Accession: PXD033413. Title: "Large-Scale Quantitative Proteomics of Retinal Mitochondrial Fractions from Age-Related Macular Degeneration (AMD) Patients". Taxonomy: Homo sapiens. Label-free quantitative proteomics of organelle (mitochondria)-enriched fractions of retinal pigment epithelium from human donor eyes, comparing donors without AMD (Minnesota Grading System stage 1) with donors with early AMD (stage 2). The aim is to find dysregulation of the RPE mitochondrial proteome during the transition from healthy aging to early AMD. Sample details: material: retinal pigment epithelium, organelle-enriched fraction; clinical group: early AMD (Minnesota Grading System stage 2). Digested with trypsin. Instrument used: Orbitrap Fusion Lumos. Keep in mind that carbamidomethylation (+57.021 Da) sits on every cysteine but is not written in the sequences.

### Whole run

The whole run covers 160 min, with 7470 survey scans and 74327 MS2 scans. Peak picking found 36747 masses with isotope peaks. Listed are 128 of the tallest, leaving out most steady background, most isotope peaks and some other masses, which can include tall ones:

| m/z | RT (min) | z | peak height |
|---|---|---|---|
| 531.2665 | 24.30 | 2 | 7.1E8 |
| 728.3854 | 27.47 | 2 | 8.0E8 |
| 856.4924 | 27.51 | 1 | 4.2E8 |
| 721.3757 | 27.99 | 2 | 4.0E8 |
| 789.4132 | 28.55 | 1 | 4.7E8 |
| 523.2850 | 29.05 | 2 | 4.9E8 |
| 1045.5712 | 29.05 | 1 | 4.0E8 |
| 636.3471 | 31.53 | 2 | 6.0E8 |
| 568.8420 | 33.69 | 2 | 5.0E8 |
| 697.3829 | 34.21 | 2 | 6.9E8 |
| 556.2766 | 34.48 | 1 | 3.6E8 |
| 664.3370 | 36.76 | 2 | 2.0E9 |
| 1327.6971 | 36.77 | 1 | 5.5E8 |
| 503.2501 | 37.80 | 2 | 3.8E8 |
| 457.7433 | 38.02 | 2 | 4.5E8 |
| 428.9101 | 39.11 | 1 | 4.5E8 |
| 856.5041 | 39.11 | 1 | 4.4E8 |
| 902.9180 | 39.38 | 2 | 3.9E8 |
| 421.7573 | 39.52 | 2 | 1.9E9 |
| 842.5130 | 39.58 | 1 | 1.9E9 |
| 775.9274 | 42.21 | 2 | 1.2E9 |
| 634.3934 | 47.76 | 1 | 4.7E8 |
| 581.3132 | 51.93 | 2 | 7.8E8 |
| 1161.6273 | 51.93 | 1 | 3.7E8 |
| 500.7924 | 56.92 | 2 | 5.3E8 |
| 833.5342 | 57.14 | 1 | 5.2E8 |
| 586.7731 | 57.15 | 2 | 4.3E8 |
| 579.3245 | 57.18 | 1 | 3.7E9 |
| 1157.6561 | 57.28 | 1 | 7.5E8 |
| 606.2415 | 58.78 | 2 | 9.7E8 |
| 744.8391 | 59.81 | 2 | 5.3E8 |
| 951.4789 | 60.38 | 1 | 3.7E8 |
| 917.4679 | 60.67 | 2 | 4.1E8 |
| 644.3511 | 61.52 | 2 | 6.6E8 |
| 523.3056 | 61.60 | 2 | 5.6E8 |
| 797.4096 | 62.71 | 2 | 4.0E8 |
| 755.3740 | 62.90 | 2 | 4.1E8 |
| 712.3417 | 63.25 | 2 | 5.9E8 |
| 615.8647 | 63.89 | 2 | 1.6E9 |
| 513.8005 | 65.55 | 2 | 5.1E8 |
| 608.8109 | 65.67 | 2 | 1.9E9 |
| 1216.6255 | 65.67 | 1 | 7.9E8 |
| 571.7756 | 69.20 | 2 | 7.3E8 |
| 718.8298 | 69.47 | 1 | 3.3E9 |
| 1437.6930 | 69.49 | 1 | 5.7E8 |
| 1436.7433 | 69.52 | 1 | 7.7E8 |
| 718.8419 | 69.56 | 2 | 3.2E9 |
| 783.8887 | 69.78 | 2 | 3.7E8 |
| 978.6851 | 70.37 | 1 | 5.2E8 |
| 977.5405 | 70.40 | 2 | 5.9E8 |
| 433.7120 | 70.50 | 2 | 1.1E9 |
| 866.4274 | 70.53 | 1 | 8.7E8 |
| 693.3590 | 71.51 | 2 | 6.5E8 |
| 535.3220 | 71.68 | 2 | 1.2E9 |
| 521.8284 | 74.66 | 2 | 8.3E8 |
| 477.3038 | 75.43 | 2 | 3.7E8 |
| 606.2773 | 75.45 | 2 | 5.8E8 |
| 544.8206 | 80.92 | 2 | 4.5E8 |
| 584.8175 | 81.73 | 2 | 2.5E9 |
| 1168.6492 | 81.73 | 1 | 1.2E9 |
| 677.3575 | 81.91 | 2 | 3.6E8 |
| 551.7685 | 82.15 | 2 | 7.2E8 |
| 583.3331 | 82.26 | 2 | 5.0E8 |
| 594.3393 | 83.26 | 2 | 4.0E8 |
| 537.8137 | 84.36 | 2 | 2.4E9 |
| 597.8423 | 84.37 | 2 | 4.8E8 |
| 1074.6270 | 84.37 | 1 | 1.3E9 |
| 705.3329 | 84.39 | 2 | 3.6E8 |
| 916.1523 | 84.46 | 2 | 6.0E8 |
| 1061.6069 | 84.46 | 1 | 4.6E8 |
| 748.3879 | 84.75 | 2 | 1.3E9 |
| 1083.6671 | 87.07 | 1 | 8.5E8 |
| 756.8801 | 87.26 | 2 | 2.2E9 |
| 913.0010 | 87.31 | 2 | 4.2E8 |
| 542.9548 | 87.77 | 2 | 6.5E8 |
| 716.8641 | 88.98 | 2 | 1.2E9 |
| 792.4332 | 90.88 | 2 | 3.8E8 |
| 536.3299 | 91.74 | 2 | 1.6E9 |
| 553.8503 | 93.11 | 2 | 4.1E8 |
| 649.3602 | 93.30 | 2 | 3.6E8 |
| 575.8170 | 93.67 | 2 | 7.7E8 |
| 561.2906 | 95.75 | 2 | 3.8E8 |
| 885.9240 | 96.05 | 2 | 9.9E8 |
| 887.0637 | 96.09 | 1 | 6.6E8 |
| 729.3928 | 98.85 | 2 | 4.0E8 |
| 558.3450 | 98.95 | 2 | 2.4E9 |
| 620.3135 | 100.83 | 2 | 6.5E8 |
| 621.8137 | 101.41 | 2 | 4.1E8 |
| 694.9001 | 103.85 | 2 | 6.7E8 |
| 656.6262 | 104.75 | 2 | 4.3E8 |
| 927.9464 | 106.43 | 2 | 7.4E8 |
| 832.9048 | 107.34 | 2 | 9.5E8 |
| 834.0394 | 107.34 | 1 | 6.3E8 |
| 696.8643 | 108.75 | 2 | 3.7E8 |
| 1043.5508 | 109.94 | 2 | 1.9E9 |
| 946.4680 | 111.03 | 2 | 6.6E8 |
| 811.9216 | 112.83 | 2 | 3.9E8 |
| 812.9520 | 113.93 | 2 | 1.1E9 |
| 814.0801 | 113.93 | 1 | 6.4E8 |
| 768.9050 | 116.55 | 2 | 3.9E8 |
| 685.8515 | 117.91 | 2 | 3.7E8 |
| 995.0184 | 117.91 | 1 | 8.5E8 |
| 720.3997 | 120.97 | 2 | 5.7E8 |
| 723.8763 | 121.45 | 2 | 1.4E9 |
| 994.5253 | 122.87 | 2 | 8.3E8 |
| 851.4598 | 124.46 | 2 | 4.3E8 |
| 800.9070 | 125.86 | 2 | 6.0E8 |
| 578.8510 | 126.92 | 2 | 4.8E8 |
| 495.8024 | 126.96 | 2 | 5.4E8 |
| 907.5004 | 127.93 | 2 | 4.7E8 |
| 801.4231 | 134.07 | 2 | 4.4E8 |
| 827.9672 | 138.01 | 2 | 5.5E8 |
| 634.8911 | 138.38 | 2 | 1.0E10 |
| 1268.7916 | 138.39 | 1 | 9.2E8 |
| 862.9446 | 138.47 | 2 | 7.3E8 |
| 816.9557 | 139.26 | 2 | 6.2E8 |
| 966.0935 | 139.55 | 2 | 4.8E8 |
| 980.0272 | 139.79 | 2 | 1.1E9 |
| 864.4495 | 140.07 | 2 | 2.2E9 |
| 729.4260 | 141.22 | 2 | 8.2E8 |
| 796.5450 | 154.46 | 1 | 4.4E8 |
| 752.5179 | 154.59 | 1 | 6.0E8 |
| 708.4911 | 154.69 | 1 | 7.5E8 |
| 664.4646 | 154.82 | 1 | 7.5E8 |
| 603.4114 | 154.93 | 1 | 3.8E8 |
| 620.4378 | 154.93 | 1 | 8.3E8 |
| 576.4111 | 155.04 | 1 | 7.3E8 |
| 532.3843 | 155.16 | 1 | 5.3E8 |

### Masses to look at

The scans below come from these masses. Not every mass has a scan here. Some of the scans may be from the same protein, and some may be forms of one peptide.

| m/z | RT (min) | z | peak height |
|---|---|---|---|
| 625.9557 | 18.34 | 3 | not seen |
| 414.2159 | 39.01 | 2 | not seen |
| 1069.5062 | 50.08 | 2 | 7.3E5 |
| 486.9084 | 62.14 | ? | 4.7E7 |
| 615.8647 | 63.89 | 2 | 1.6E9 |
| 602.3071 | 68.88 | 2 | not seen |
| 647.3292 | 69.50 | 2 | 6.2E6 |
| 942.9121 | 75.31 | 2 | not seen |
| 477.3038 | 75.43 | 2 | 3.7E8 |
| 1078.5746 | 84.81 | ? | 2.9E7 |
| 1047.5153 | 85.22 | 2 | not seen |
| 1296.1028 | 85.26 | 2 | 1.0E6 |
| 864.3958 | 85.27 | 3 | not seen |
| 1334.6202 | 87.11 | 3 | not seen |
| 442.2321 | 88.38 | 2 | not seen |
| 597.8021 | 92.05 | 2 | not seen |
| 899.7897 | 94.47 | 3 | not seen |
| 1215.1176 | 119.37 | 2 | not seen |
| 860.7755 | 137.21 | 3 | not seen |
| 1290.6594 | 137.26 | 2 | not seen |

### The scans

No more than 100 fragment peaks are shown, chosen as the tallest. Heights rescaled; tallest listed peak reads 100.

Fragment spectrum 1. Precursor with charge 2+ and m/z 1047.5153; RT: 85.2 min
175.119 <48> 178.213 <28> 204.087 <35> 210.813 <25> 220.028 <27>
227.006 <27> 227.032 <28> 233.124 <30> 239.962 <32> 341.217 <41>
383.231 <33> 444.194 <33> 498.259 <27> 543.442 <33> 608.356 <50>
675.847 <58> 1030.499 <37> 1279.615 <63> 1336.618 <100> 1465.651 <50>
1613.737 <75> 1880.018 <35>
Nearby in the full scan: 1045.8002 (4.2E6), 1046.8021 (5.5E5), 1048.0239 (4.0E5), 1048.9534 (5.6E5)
Proposed peptide: LPTAVFEGPSFGYTEHSVR (confidence 90%)
From: Dystrobrevin beta (DTNB, O60941)
Marked peaks: 1336.618: y12; 1279.615: y11; 1465.651: y13; 175.119: y1; 383.231: b4

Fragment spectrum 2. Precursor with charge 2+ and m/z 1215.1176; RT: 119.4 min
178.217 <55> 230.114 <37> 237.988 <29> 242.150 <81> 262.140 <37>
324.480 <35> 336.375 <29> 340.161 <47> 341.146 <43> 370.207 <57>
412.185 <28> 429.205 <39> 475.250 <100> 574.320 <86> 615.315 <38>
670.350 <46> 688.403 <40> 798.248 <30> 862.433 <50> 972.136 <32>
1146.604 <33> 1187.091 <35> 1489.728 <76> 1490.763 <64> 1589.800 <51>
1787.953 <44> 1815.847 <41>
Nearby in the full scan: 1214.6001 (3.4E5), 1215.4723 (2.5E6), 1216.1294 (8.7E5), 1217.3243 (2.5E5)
Proposed peptide: LQQTQAQ[Deamidated]VDEVVDIMRVNVDK (confidence 30%); LQQTQAQVDEVVDIMRVN[Deamidated]VDK (confidence 25%)
From: Vesicle-associated membrane protein 2 (VAMP2, P63027), if the peptide is right
Marked peaks for the leading candidate: 475.250: y4; 574.320: y5; 242.150: b2; 370.207: b3; 670.350: b6; 262.140: y2

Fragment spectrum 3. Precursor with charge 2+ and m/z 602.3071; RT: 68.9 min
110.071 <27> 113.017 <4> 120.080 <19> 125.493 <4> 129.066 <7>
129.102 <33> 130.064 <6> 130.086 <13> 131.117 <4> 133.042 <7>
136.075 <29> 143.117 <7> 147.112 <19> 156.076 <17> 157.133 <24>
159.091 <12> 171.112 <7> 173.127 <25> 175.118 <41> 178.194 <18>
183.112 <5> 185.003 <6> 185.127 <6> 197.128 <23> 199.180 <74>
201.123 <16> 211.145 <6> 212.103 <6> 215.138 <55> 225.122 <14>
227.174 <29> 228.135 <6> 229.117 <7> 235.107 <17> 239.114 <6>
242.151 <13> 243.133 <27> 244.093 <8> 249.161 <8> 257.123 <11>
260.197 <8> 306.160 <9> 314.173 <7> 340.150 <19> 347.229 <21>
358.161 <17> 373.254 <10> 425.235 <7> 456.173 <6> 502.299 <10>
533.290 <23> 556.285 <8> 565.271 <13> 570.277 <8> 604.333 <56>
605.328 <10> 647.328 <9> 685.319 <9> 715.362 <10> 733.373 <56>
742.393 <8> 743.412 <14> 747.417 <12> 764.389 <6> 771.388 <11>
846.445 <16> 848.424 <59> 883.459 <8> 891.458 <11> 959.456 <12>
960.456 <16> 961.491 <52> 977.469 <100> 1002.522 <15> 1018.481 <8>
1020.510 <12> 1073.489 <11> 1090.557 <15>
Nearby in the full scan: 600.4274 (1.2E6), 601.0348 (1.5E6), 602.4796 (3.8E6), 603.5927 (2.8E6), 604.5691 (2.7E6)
Proposed peptide: ELDLEAADSLK (confidence 99%)
From: Protein unc-13 homolog B (UNC13B, O14795)
Marked peaks: 733.373: y7; 604.333: y6; 215.138: a2; 961.491: y9; 129.102: y1-H2O; 243.133: b2; 533.290: y5; 347.229: y3; 147.112: y1; 340.150: b3-H2O; 358.161: b3; 846.445: y8; 225.122: b2-H2O; 130.086: y1-NH3; 715.362: y7-H2O; 260.197: y2; 314.173: int LEA

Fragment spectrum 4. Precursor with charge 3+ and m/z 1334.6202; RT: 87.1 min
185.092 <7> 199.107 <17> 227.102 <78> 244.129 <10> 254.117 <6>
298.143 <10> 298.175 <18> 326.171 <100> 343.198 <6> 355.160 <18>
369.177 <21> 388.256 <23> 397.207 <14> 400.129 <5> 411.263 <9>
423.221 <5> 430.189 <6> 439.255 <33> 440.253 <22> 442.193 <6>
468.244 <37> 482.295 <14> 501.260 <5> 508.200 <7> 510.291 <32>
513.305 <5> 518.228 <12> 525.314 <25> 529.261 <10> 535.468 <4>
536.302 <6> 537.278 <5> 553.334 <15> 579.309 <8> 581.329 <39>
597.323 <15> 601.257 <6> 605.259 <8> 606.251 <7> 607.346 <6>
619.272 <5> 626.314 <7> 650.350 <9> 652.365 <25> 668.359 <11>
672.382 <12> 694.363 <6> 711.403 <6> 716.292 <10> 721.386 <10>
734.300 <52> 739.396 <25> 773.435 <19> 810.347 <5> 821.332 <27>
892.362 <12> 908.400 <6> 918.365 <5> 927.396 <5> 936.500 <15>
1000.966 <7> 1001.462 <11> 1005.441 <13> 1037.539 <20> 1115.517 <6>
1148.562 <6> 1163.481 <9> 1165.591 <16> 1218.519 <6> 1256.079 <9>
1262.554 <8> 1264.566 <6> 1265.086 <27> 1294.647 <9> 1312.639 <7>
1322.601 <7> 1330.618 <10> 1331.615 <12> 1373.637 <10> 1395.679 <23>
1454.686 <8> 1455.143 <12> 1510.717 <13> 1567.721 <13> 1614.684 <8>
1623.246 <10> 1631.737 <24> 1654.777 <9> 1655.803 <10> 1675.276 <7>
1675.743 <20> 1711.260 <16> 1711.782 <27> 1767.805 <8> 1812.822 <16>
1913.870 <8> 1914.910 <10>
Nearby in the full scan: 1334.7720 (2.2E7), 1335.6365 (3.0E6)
Proposed peptide: no confident match
Some peaks fit a peptide that may have been co-isolated: AAPEVLASPEQYTDPSSSAVSTTGSGDTEQTYTFHGALK, charge 3, m/z 1334.29; its peaks: 369.177: b4; 388.256: y4; 468.244: b5; 525.314: y5; 581.329: b6; 652.365: b7; 672.382: y6; 739.396: b8; 773.435: y7; 936.500: y8; 1037.539: y9; 1294.647: y11; 1510.717: y13; 1654.777: y15; 1711.782: y16

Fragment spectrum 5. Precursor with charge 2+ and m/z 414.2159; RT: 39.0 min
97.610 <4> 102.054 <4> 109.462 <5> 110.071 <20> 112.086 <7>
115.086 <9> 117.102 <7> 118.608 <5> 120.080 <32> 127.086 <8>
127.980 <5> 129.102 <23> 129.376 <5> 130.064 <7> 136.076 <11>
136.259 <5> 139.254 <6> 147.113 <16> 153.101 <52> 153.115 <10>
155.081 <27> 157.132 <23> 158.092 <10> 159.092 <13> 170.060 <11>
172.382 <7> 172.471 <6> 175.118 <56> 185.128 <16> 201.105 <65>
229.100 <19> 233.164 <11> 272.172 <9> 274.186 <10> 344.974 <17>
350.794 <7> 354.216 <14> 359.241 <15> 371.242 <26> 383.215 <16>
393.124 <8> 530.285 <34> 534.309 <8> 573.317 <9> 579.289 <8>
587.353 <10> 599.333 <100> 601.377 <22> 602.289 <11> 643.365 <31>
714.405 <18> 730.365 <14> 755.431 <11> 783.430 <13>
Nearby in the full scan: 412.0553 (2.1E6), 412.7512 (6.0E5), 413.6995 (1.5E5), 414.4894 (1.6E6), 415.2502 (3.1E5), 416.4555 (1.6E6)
Proposed peptide: PMPMPVR (confidence 95%)
From: Dystrobrevin beta (DTNB, O60941)
Marked peaks: 599.333: y5; 201.105: a2; 175.118: y1; 371.242: y3; 229.100: b2; 730.365: y6; 354.216: y3-NH3; 158.092: y1-NH3; 274.186: y2; 112.086: imm. R-NH3

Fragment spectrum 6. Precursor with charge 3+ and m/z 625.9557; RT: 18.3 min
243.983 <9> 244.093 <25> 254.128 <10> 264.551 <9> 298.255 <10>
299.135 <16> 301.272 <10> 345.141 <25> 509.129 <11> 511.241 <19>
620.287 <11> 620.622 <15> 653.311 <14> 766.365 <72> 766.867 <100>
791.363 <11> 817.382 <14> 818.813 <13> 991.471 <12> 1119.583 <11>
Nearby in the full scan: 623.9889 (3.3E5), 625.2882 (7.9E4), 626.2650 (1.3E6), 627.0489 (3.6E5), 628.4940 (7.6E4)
Proposed peptide: GDATPEGEKATEKENGDK (confidence 90%)
From: Hypoxia up-regulated protein 1 (HYOU1, Q9Y4L1)
Marked peaks: 766.867: y14++ isotope; 766.365: y14++; 345.141: b4; 244.093: b3; 620.622: prec-NH3+++ isotope; 991.471: y9; 620.287: prec-NH3+++

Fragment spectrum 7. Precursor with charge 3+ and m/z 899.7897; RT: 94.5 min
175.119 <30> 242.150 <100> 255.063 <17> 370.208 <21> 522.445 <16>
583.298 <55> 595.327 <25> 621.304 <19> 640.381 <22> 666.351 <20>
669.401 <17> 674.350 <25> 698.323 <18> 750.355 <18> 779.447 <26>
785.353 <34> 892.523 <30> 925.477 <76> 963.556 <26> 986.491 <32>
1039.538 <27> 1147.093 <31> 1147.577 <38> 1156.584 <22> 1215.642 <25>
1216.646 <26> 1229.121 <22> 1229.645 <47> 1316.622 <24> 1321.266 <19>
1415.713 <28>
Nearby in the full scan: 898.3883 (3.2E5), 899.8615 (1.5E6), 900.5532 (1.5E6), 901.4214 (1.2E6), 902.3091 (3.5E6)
Proposed peptide: LQYSQDIPSHLADEHALIASYVAR (confidence 99%)
From: Dystrobrevin beta (DTNB, O60941)
Marked peaks: 242.150: b2; 925.477: y17++; 1229.645: y11; 1147.093: y21++; 892.523: y8; 175.119: y1; 1415.713: y13; 1039.538: y19++; 963.556: y9; 779.447: y7; 595.327: y5; 666.351: y6

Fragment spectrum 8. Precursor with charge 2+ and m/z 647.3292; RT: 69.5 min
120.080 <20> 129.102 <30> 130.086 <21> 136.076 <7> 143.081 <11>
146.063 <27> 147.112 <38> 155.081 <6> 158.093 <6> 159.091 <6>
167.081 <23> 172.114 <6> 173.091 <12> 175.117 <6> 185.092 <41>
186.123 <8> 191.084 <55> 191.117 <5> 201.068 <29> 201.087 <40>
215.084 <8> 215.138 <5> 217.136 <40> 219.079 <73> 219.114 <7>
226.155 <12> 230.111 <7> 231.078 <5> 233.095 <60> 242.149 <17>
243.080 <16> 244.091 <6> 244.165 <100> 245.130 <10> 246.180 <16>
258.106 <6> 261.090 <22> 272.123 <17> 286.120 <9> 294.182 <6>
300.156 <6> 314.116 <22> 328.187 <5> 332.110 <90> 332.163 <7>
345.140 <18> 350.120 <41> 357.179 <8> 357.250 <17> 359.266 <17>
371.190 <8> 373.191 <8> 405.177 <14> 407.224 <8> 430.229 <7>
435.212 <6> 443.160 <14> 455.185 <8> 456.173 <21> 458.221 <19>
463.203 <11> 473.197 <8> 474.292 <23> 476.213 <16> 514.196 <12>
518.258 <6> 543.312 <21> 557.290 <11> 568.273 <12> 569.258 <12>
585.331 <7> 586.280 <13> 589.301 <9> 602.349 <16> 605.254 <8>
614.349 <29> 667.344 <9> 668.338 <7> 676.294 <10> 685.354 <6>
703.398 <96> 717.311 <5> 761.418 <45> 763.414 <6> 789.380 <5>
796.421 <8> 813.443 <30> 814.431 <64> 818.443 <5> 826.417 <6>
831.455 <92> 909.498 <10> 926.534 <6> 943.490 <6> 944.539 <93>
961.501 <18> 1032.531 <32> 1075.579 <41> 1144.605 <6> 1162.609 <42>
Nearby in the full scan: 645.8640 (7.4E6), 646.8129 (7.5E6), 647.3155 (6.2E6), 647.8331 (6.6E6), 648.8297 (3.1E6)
Proposed peptide: TQSIMMQVLDK (confidence 60%)
From: Platelet-derived growth factor receptor-like protein (PDGFRL, Q15198), if the peptide is right
Marked peaks: 147.112: y1; 1032.531: b9; 129.102: y1-H2O; 474.292: y4; 130.086: y1-NH3; 602.349: y5; 230.111: b2; 430.229: b4

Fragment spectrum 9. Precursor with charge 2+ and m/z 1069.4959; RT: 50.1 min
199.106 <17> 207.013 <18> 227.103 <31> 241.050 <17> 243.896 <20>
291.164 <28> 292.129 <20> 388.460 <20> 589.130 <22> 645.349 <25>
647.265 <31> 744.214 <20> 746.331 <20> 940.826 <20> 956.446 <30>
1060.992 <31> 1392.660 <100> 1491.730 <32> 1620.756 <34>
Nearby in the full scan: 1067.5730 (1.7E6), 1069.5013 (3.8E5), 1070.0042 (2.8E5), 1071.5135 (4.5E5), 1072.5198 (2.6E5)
Proposed peptide: PEYQEVSTEEQREEISGK (confidence 90%)
From: Hypoxia up-regulated protein 1 (HYOU1, Q9Y4L1)
Marked peaks: 1392.660: y12; 1620.756: y14; 1491.730: y13; 1060.992: prec-NH3++; 227.103: b2; 647.265: b5; 956.446: y16++; 291.164: y3; 292.129: int YQ; 746.331: b6; 199.106: a2

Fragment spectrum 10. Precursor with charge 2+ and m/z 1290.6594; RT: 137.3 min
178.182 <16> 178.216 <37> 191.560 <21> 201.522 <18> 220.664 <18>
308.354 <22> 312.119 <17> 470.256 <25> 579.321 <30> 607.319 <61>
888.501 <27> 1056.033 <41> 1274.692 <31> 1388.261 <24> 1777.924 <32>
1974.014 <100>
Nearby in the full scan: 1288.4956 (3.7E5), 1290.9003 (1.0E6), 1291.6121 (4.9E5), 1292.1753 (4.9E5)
Proposed peptide: LQVEHPVTECITGLDLVQEMIR (confidence 60%)
From: Propionyl-CoA carboxylase alpha chain, mitochondrial (PCCA, P05165), if the peptide is right
Marked peaks: 1974.014: y17; 607.319: b5; 1056.033: y18++; 1274.692: y11; 888.501: y7; 470.256: b4

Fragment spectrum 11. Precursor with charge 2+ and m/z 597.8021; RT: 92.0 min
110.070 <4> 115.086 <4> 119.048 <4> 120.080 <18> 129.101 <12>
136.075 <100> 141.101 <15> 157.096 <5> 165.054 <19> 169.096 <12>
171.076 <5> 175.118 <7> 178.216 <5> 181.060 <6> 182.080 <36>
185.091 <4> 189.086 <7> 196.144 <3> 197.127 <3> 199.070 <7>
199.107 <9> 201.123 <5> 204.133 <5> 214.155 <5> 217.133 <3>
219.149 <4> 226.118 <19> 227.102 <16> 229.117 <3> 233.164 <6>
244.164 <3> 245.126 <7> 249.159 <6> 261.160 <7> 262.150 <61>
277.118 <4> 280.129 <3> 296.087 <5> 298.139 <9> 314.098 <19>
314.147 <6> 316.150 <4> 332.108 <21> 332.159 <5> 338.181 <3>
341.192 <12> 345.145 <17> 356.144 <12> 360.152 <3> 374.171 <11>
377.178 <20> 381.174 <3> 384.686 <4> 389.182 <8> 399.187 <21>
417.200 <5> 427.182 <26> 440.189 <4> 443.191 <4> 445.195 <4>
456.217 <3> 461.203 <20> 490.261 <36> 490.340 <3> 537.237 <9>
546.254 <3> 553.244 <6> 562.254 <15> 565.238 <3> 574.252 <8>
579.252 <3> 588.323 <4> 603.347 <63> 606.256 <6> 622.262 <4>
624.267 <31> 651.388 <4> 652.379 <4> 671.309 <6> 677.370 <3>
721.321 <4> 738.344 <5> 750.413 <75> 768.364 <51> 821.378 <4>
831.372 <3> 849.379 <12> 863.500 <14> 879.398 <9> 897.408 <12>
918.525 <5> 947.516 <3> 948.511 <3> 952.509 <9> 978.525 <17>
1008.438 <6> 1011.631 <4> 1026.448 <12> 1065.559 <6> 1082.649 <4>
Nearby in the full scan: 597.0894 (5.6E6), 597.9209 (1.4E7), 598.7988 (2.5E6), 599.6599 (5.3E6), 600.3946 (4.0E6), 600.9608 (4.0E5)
Proposed peptide: ESDLFLLDSR (confidence 99%)
From: Bone morphogenetic protein 7 (BMP7, P18075)
Marked peaks: 750.413: y6; 603.347: y5; 262.150: y2; 490.261: y4; 427.182: b4-H2O; 332.108: b3; 377.178: y3; 314.098: b3-H2O; 120.080: imm. F; 978.525: y8; 863.500: y7; 298.139: int SDL-H2O; 574.252: b5-H2O; 175.118: y1; 245.126: y2-NH3; 199.070: b2-H2O; 189.086: a2; 1065.559: y9; 417.200: a4; 445.195: b4; 316.150: int SDL; 360.152: y3-NH3

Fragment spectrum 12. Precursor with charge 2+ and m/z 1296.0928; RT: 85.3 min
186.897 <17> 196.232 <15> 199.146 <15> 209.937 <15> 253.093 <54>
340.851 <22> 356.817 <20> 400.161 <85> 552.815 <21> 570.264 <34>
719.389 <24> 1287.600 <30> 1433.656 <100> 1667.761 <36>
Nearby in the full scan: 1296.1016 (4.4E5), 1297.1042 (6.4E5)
Proposed peptide: DHFLGPQESFPEENASSPFTQAR (confidence 90%)
From: Protein unc-13 homolog B (UNC13B, O14795)
Marked peaks: 1433.656: y13; 400.161: b3; 253.093: b2; 1667.761: y15; 570.264: b5; 1287.600: prec-NH3++; 719.389: y6

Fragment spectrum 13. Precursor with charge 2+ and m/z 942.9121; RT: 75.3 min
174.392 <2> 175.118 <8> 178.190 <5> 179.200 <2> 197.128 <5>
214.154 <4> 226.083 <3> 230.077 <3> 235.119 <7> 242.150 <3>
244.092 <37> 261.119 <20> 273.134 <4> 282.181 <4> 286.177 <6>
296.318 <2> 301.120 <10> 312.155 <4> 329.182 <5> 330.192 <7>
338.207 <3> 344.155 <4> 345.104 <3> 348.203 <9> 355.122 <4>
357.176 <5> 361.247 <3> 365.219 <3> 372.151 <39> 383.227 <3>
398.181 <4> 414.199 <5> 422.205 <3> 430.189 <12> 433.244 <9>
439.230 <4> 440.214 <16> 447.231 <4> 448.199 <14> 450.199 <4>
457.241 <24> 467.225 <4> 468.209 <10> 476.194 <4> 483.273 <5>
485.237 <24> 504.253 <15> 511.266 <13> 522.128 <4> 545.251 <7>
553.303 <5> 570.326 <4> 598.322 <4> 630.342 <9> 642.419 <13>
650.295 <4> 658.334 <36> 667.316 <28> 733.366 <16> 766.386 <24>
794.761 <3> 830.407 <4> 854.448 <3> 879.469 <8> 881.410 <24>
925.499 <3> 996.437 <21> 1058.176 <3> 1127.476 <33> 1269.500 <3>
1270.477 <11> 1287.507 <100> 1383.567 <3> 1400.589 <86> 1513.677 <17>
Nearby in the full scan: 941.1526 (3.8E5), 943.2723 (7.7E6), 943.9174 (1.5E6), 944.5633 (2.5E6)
Proposed peptide: AGDQIICMDDVYGGTNR (confidence 99%)
From: Cystathionine gamma-lyase (CTH, P32929)
Marked peaks: 1287.507: y11; 1400.589: y12; 372.151: b4; 244.092: b3; 1127.476: y10; 667.316: y6; 766.386: y7; 457.241: a5; 485.237: b5; 881.410: y8; 996.437: y9; 1513.677: y13; 504.253: y5; 1270.477: y11-NH3; 468.209: b5-NH3; 175.118: y1; 357.176: int DQI; 414.199: int GDQI; 598.322: b6; 447.231: y4; 570.326: a6; 522.128: int CMDD; 355.122: b4-NH3; 214.154: int QI-CO; 344.155: a4; 467.225: b5-H2O; 650.295: y6-NH3; 242.150: int QI; 1269.500: y11-H2O; 226.083: b3-H2O; 1383.567: y12-NH3

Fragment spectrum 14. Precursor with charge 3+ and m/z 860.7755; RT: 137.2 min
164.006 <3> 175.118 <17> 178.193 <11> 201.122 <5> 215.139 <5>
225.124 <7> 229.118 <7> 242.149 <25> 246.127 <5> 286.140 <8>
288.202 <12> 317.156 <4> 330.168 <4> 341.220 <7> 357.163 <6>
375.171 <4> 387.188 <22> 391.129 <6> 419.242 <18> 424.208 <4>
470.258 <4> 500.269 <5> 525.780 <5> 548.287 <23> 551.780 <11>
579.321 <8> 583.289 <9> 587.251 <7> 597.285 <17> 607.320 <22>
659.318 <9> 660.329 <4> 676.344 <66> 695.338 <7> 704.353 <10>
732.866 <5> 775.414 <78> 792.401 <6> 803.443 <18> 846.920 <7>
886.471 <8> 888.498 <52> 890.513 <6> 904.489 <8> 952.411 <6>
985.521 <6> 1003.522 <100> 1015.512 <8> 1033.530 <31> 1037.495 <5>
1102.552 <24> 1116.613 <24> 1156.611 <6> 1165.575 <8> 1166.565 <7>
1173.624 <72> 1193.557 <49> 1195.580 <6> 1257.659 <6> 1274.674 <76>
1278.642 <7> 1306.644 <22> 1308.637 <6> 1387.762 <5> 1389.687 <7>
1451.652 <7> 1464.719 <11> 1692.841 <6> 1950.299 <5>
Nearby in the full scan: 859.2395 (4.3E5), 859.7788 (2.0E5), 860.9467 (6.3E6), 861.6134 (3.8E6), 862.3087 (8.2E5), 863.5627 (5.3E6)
Proposed peptide: LQVEHPVTECITGLDLVQEMIR (confidence 99%)
From: Propionyl-CoA carboxylase alpha chain, mitochondrial (PCCA, P05165)
Marked peaks: 1003.522: y8; 775.414: y6; 1274.674: y11; 1173.624: y10; 676.344: y5; 888.498: y7; 1193.557: b10; 1033.530: b9; 242.149: b2; 1116.613: y9; 548.287: y4; 1306.644: b11; 607.320: b5; 387.188: int TGLD; 419.242: y3; 803.443: b7; 175.118: y1; 597.285: b10++; 288.202: y2; 1464.719: b13; 704.353: b12++; 659.318: y5-NH3; 1015.512: b9-H2O; 579.321: a5; 886.471: b8-H2O; 904.489: b8; 1165.575: a10; 286.140: int GLD; 225.124: b2-NH3; 341.220: b3; 587.251: int PVTEC; 229.118: int VE; 695.338: b12-H2O++; 846.920: b15++; 1389.687: b12-H2O; 985.521: y8-H2O; 391.129: int TEC; 1156.611: y10-NH3; 1692.841: b15; 1257.659: y11-NH3; 1387.762: y12; 201.122: int VT; 732.866: b13++; 215.139: int IT; 470.258: b4; 375.171: int CIT; 330.168: y5-NH3++

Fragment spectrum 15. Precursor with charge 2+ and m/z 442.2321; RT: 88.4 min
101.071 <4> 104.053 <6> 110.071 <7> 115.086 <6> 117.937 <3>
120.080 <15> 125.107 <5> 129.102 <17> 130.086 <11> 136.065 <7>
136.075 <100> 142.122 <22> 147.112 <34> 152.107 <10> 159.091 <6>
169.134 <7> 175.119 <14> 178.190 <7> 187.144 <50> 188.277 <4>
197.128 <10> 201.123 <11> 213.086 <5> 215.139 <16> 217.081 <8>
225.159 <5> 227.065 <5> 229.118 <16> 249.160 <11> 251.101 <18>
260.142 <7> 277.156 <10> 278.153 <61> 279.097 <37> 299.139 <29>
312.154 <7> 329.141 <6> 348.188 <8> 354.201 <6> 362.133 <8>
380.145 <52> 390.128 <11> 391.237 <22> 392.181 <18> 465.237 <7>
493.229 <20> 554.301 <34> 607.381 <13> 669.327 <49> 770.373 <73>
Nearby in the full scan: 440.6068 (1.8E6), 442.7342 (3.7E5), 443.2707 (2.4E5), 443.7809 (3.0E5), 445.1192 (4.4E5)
Proposed peptide: LTDYLMK (confidence 99%)
From: Actin, cytoplasmic 2 (ACTG1, P63261) (or a close relative)
Marked peaks: 136.075: imm. Y; 770.373: y6; 278.153: y2; 380.145: int TDY; 187.144: a2; 669.327: y5; 279.097: int DY; 554.301: y4; 147.112: y1; 391.237: y3; 493.229: b4; 251.101: int DY-CO; 392.181: int DYL; 129.102: y1-H2O; 215.139: b2; 249.160: int YL-CO; 130.086: y1-NH3; 197.128: b2-H2O; 277.156: int YL; 362.133: int TDY-H2O; 217.081: int TD; 465.237: a4; 312.154: b3-H2O; 260.142: y2-H2O; 104.053: imm. M

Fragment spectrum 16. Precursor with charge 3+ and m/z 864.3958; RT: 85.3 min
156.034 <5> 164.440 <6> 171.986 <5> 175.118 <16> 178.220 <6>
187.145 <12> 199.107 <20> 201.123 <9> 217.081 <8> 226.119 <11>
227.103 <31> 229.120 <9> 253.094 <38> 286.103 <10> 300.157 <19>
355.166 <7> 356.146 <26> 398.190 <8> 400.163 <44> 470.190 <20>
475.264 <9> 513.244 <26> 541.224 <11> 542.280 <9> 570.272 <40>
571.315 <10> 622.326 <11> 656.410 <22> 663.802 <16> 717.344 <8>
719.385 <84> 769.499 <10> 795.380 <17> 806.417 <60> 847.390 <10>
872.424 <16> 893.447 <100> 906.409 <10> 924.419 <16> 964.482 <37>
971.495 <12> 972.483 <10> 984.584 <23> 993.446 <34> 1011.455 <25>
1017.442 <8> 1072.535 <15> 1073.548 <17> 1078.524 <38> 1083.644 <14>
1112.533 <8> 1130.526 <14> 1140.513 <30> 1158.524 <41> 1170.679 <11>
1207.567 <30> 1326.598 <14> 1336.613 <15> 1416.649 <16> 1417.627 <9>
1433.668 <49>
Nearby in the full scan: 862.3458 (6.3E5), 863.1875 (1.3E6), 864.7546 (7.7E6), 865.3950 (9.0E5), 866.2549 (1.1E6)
The same neutral mass as scan 12, at another charge and at about the same time. The peaks in common include scan 12's b2, b3, b5, y6 and y13.
Proposed peptide: DHFLGPQESFPEENASSPFTQAR (confidence 99%)
From: Protein unc-13 homolog B (UNC13B, O14795)
Marked peaks: 893.447: y8; 719.385: y6; 806.417: y7; 1433.668: y13; 400.163: b3; 1158.524: b10; 570.272: b5; 253.094: b2; 1078.524: y10; 964.482: y9; 993.446: b9-H2O; 227.103: int PE; 1207.567: y11; 1140.513: b10-H2O; 356.146: int PEE; 513.244: b4; 1011.455: b9; 199.107: int PE-CO; 470.190: int PEEN; 795.380: b7; 924.419: b8; 1416.649: y13-NH3; 175.118: y1; 1336.613: y12; 1130.526: a10; 541.224: int PEENA; 226.119: int PQ; 622.326: y5; 906.409: b8-H2O; 475.264: y4; 717.344: y13++; 217.081: int ES; 398.190: b7++
Probable co-eluting peptide: DIALEITVTNSPSNPR, charge 2, m/z 863.95; its peaks: 229.120: b2; 300.157: b3; 542.280: b5; 872.424: y8; 971.495: y9; 1072.535: y10

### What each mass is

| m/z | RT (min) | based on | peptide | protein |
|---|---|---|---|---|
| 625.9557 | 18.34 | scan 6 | GDATPEGEKATEKENGDK | HYOU1 |
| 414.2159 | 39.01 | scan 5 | PMPMPVR | DTNB |
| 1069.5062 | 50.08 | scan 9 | PEYQEVSTEEQREEISGK | HYOU1 |
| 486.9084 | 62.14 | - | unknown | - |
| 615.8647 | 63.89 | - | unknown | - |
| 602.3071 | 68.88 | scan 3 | ELDLEAADSLK | UNC13B |
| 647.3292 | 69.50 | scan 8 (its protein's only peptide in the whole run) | TQSIMMQVLDK (uncertain) | PDGFRL, if the peptide is right (rests on one peptide) |
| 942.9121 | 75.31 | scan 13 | AGDQIICMDDVYGGTNR | CTH |
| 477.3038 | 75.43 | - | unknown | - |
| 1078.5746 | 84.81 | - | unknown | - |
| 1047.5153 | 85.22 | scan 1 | LPTAVFEGPSFGYTEHSVR | DTNB |
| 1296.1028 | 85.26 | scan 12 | DHFLGPQESFPEENASSPFTQAR | UNC13B |
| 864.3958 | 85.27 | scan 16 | DHFLGPQESFPEENASSPFTQAR | UNC13B |
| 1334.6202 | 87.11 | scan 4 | unknown | - |
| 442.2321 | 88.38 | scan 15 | LTDYLMK | ACTG1 (or a close relative) |
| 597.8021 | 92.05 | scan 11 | ESDLFLLDSR | BMP7 |
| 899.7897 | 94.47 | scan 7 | LQYSQDIPSHLADEHALIASYVAR | DTNB |
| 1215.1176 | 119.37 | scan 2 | LQQTQAQ[Deamidated]VDEVVDIMRVNVDK (only a guess) | VAMP2, if the peptide is right |
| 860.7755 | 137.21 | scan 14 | LQVEHPVTECITGLDLVQEMIR | PCCA |
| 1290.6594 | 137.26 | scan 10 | LQVEHPVTECITGLDLVQEMIR (uncertain) | PCCA, if the peptide is right |

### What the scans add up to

- Scans 1, 5 and 7: 3 peptides of Dystrobrevin beta (DTNB, O60941). These scans cover residues 177-195, 361-384 and 543-549 of its 627 residues.
- Scans 3, 12 and 16: 2 peptides of Protein unc-13 homolog B (UNC13B, O14795). These scans cover residues 351-373 and 1195-1205 of its 1591 residues.
- Scans 6 and 9: 2 peptides of Hypoxia up-regulated protein 1 (HYOU1, Q9Y4L1). These scans cover residues 643-660 and 757-774 of its 999 residues.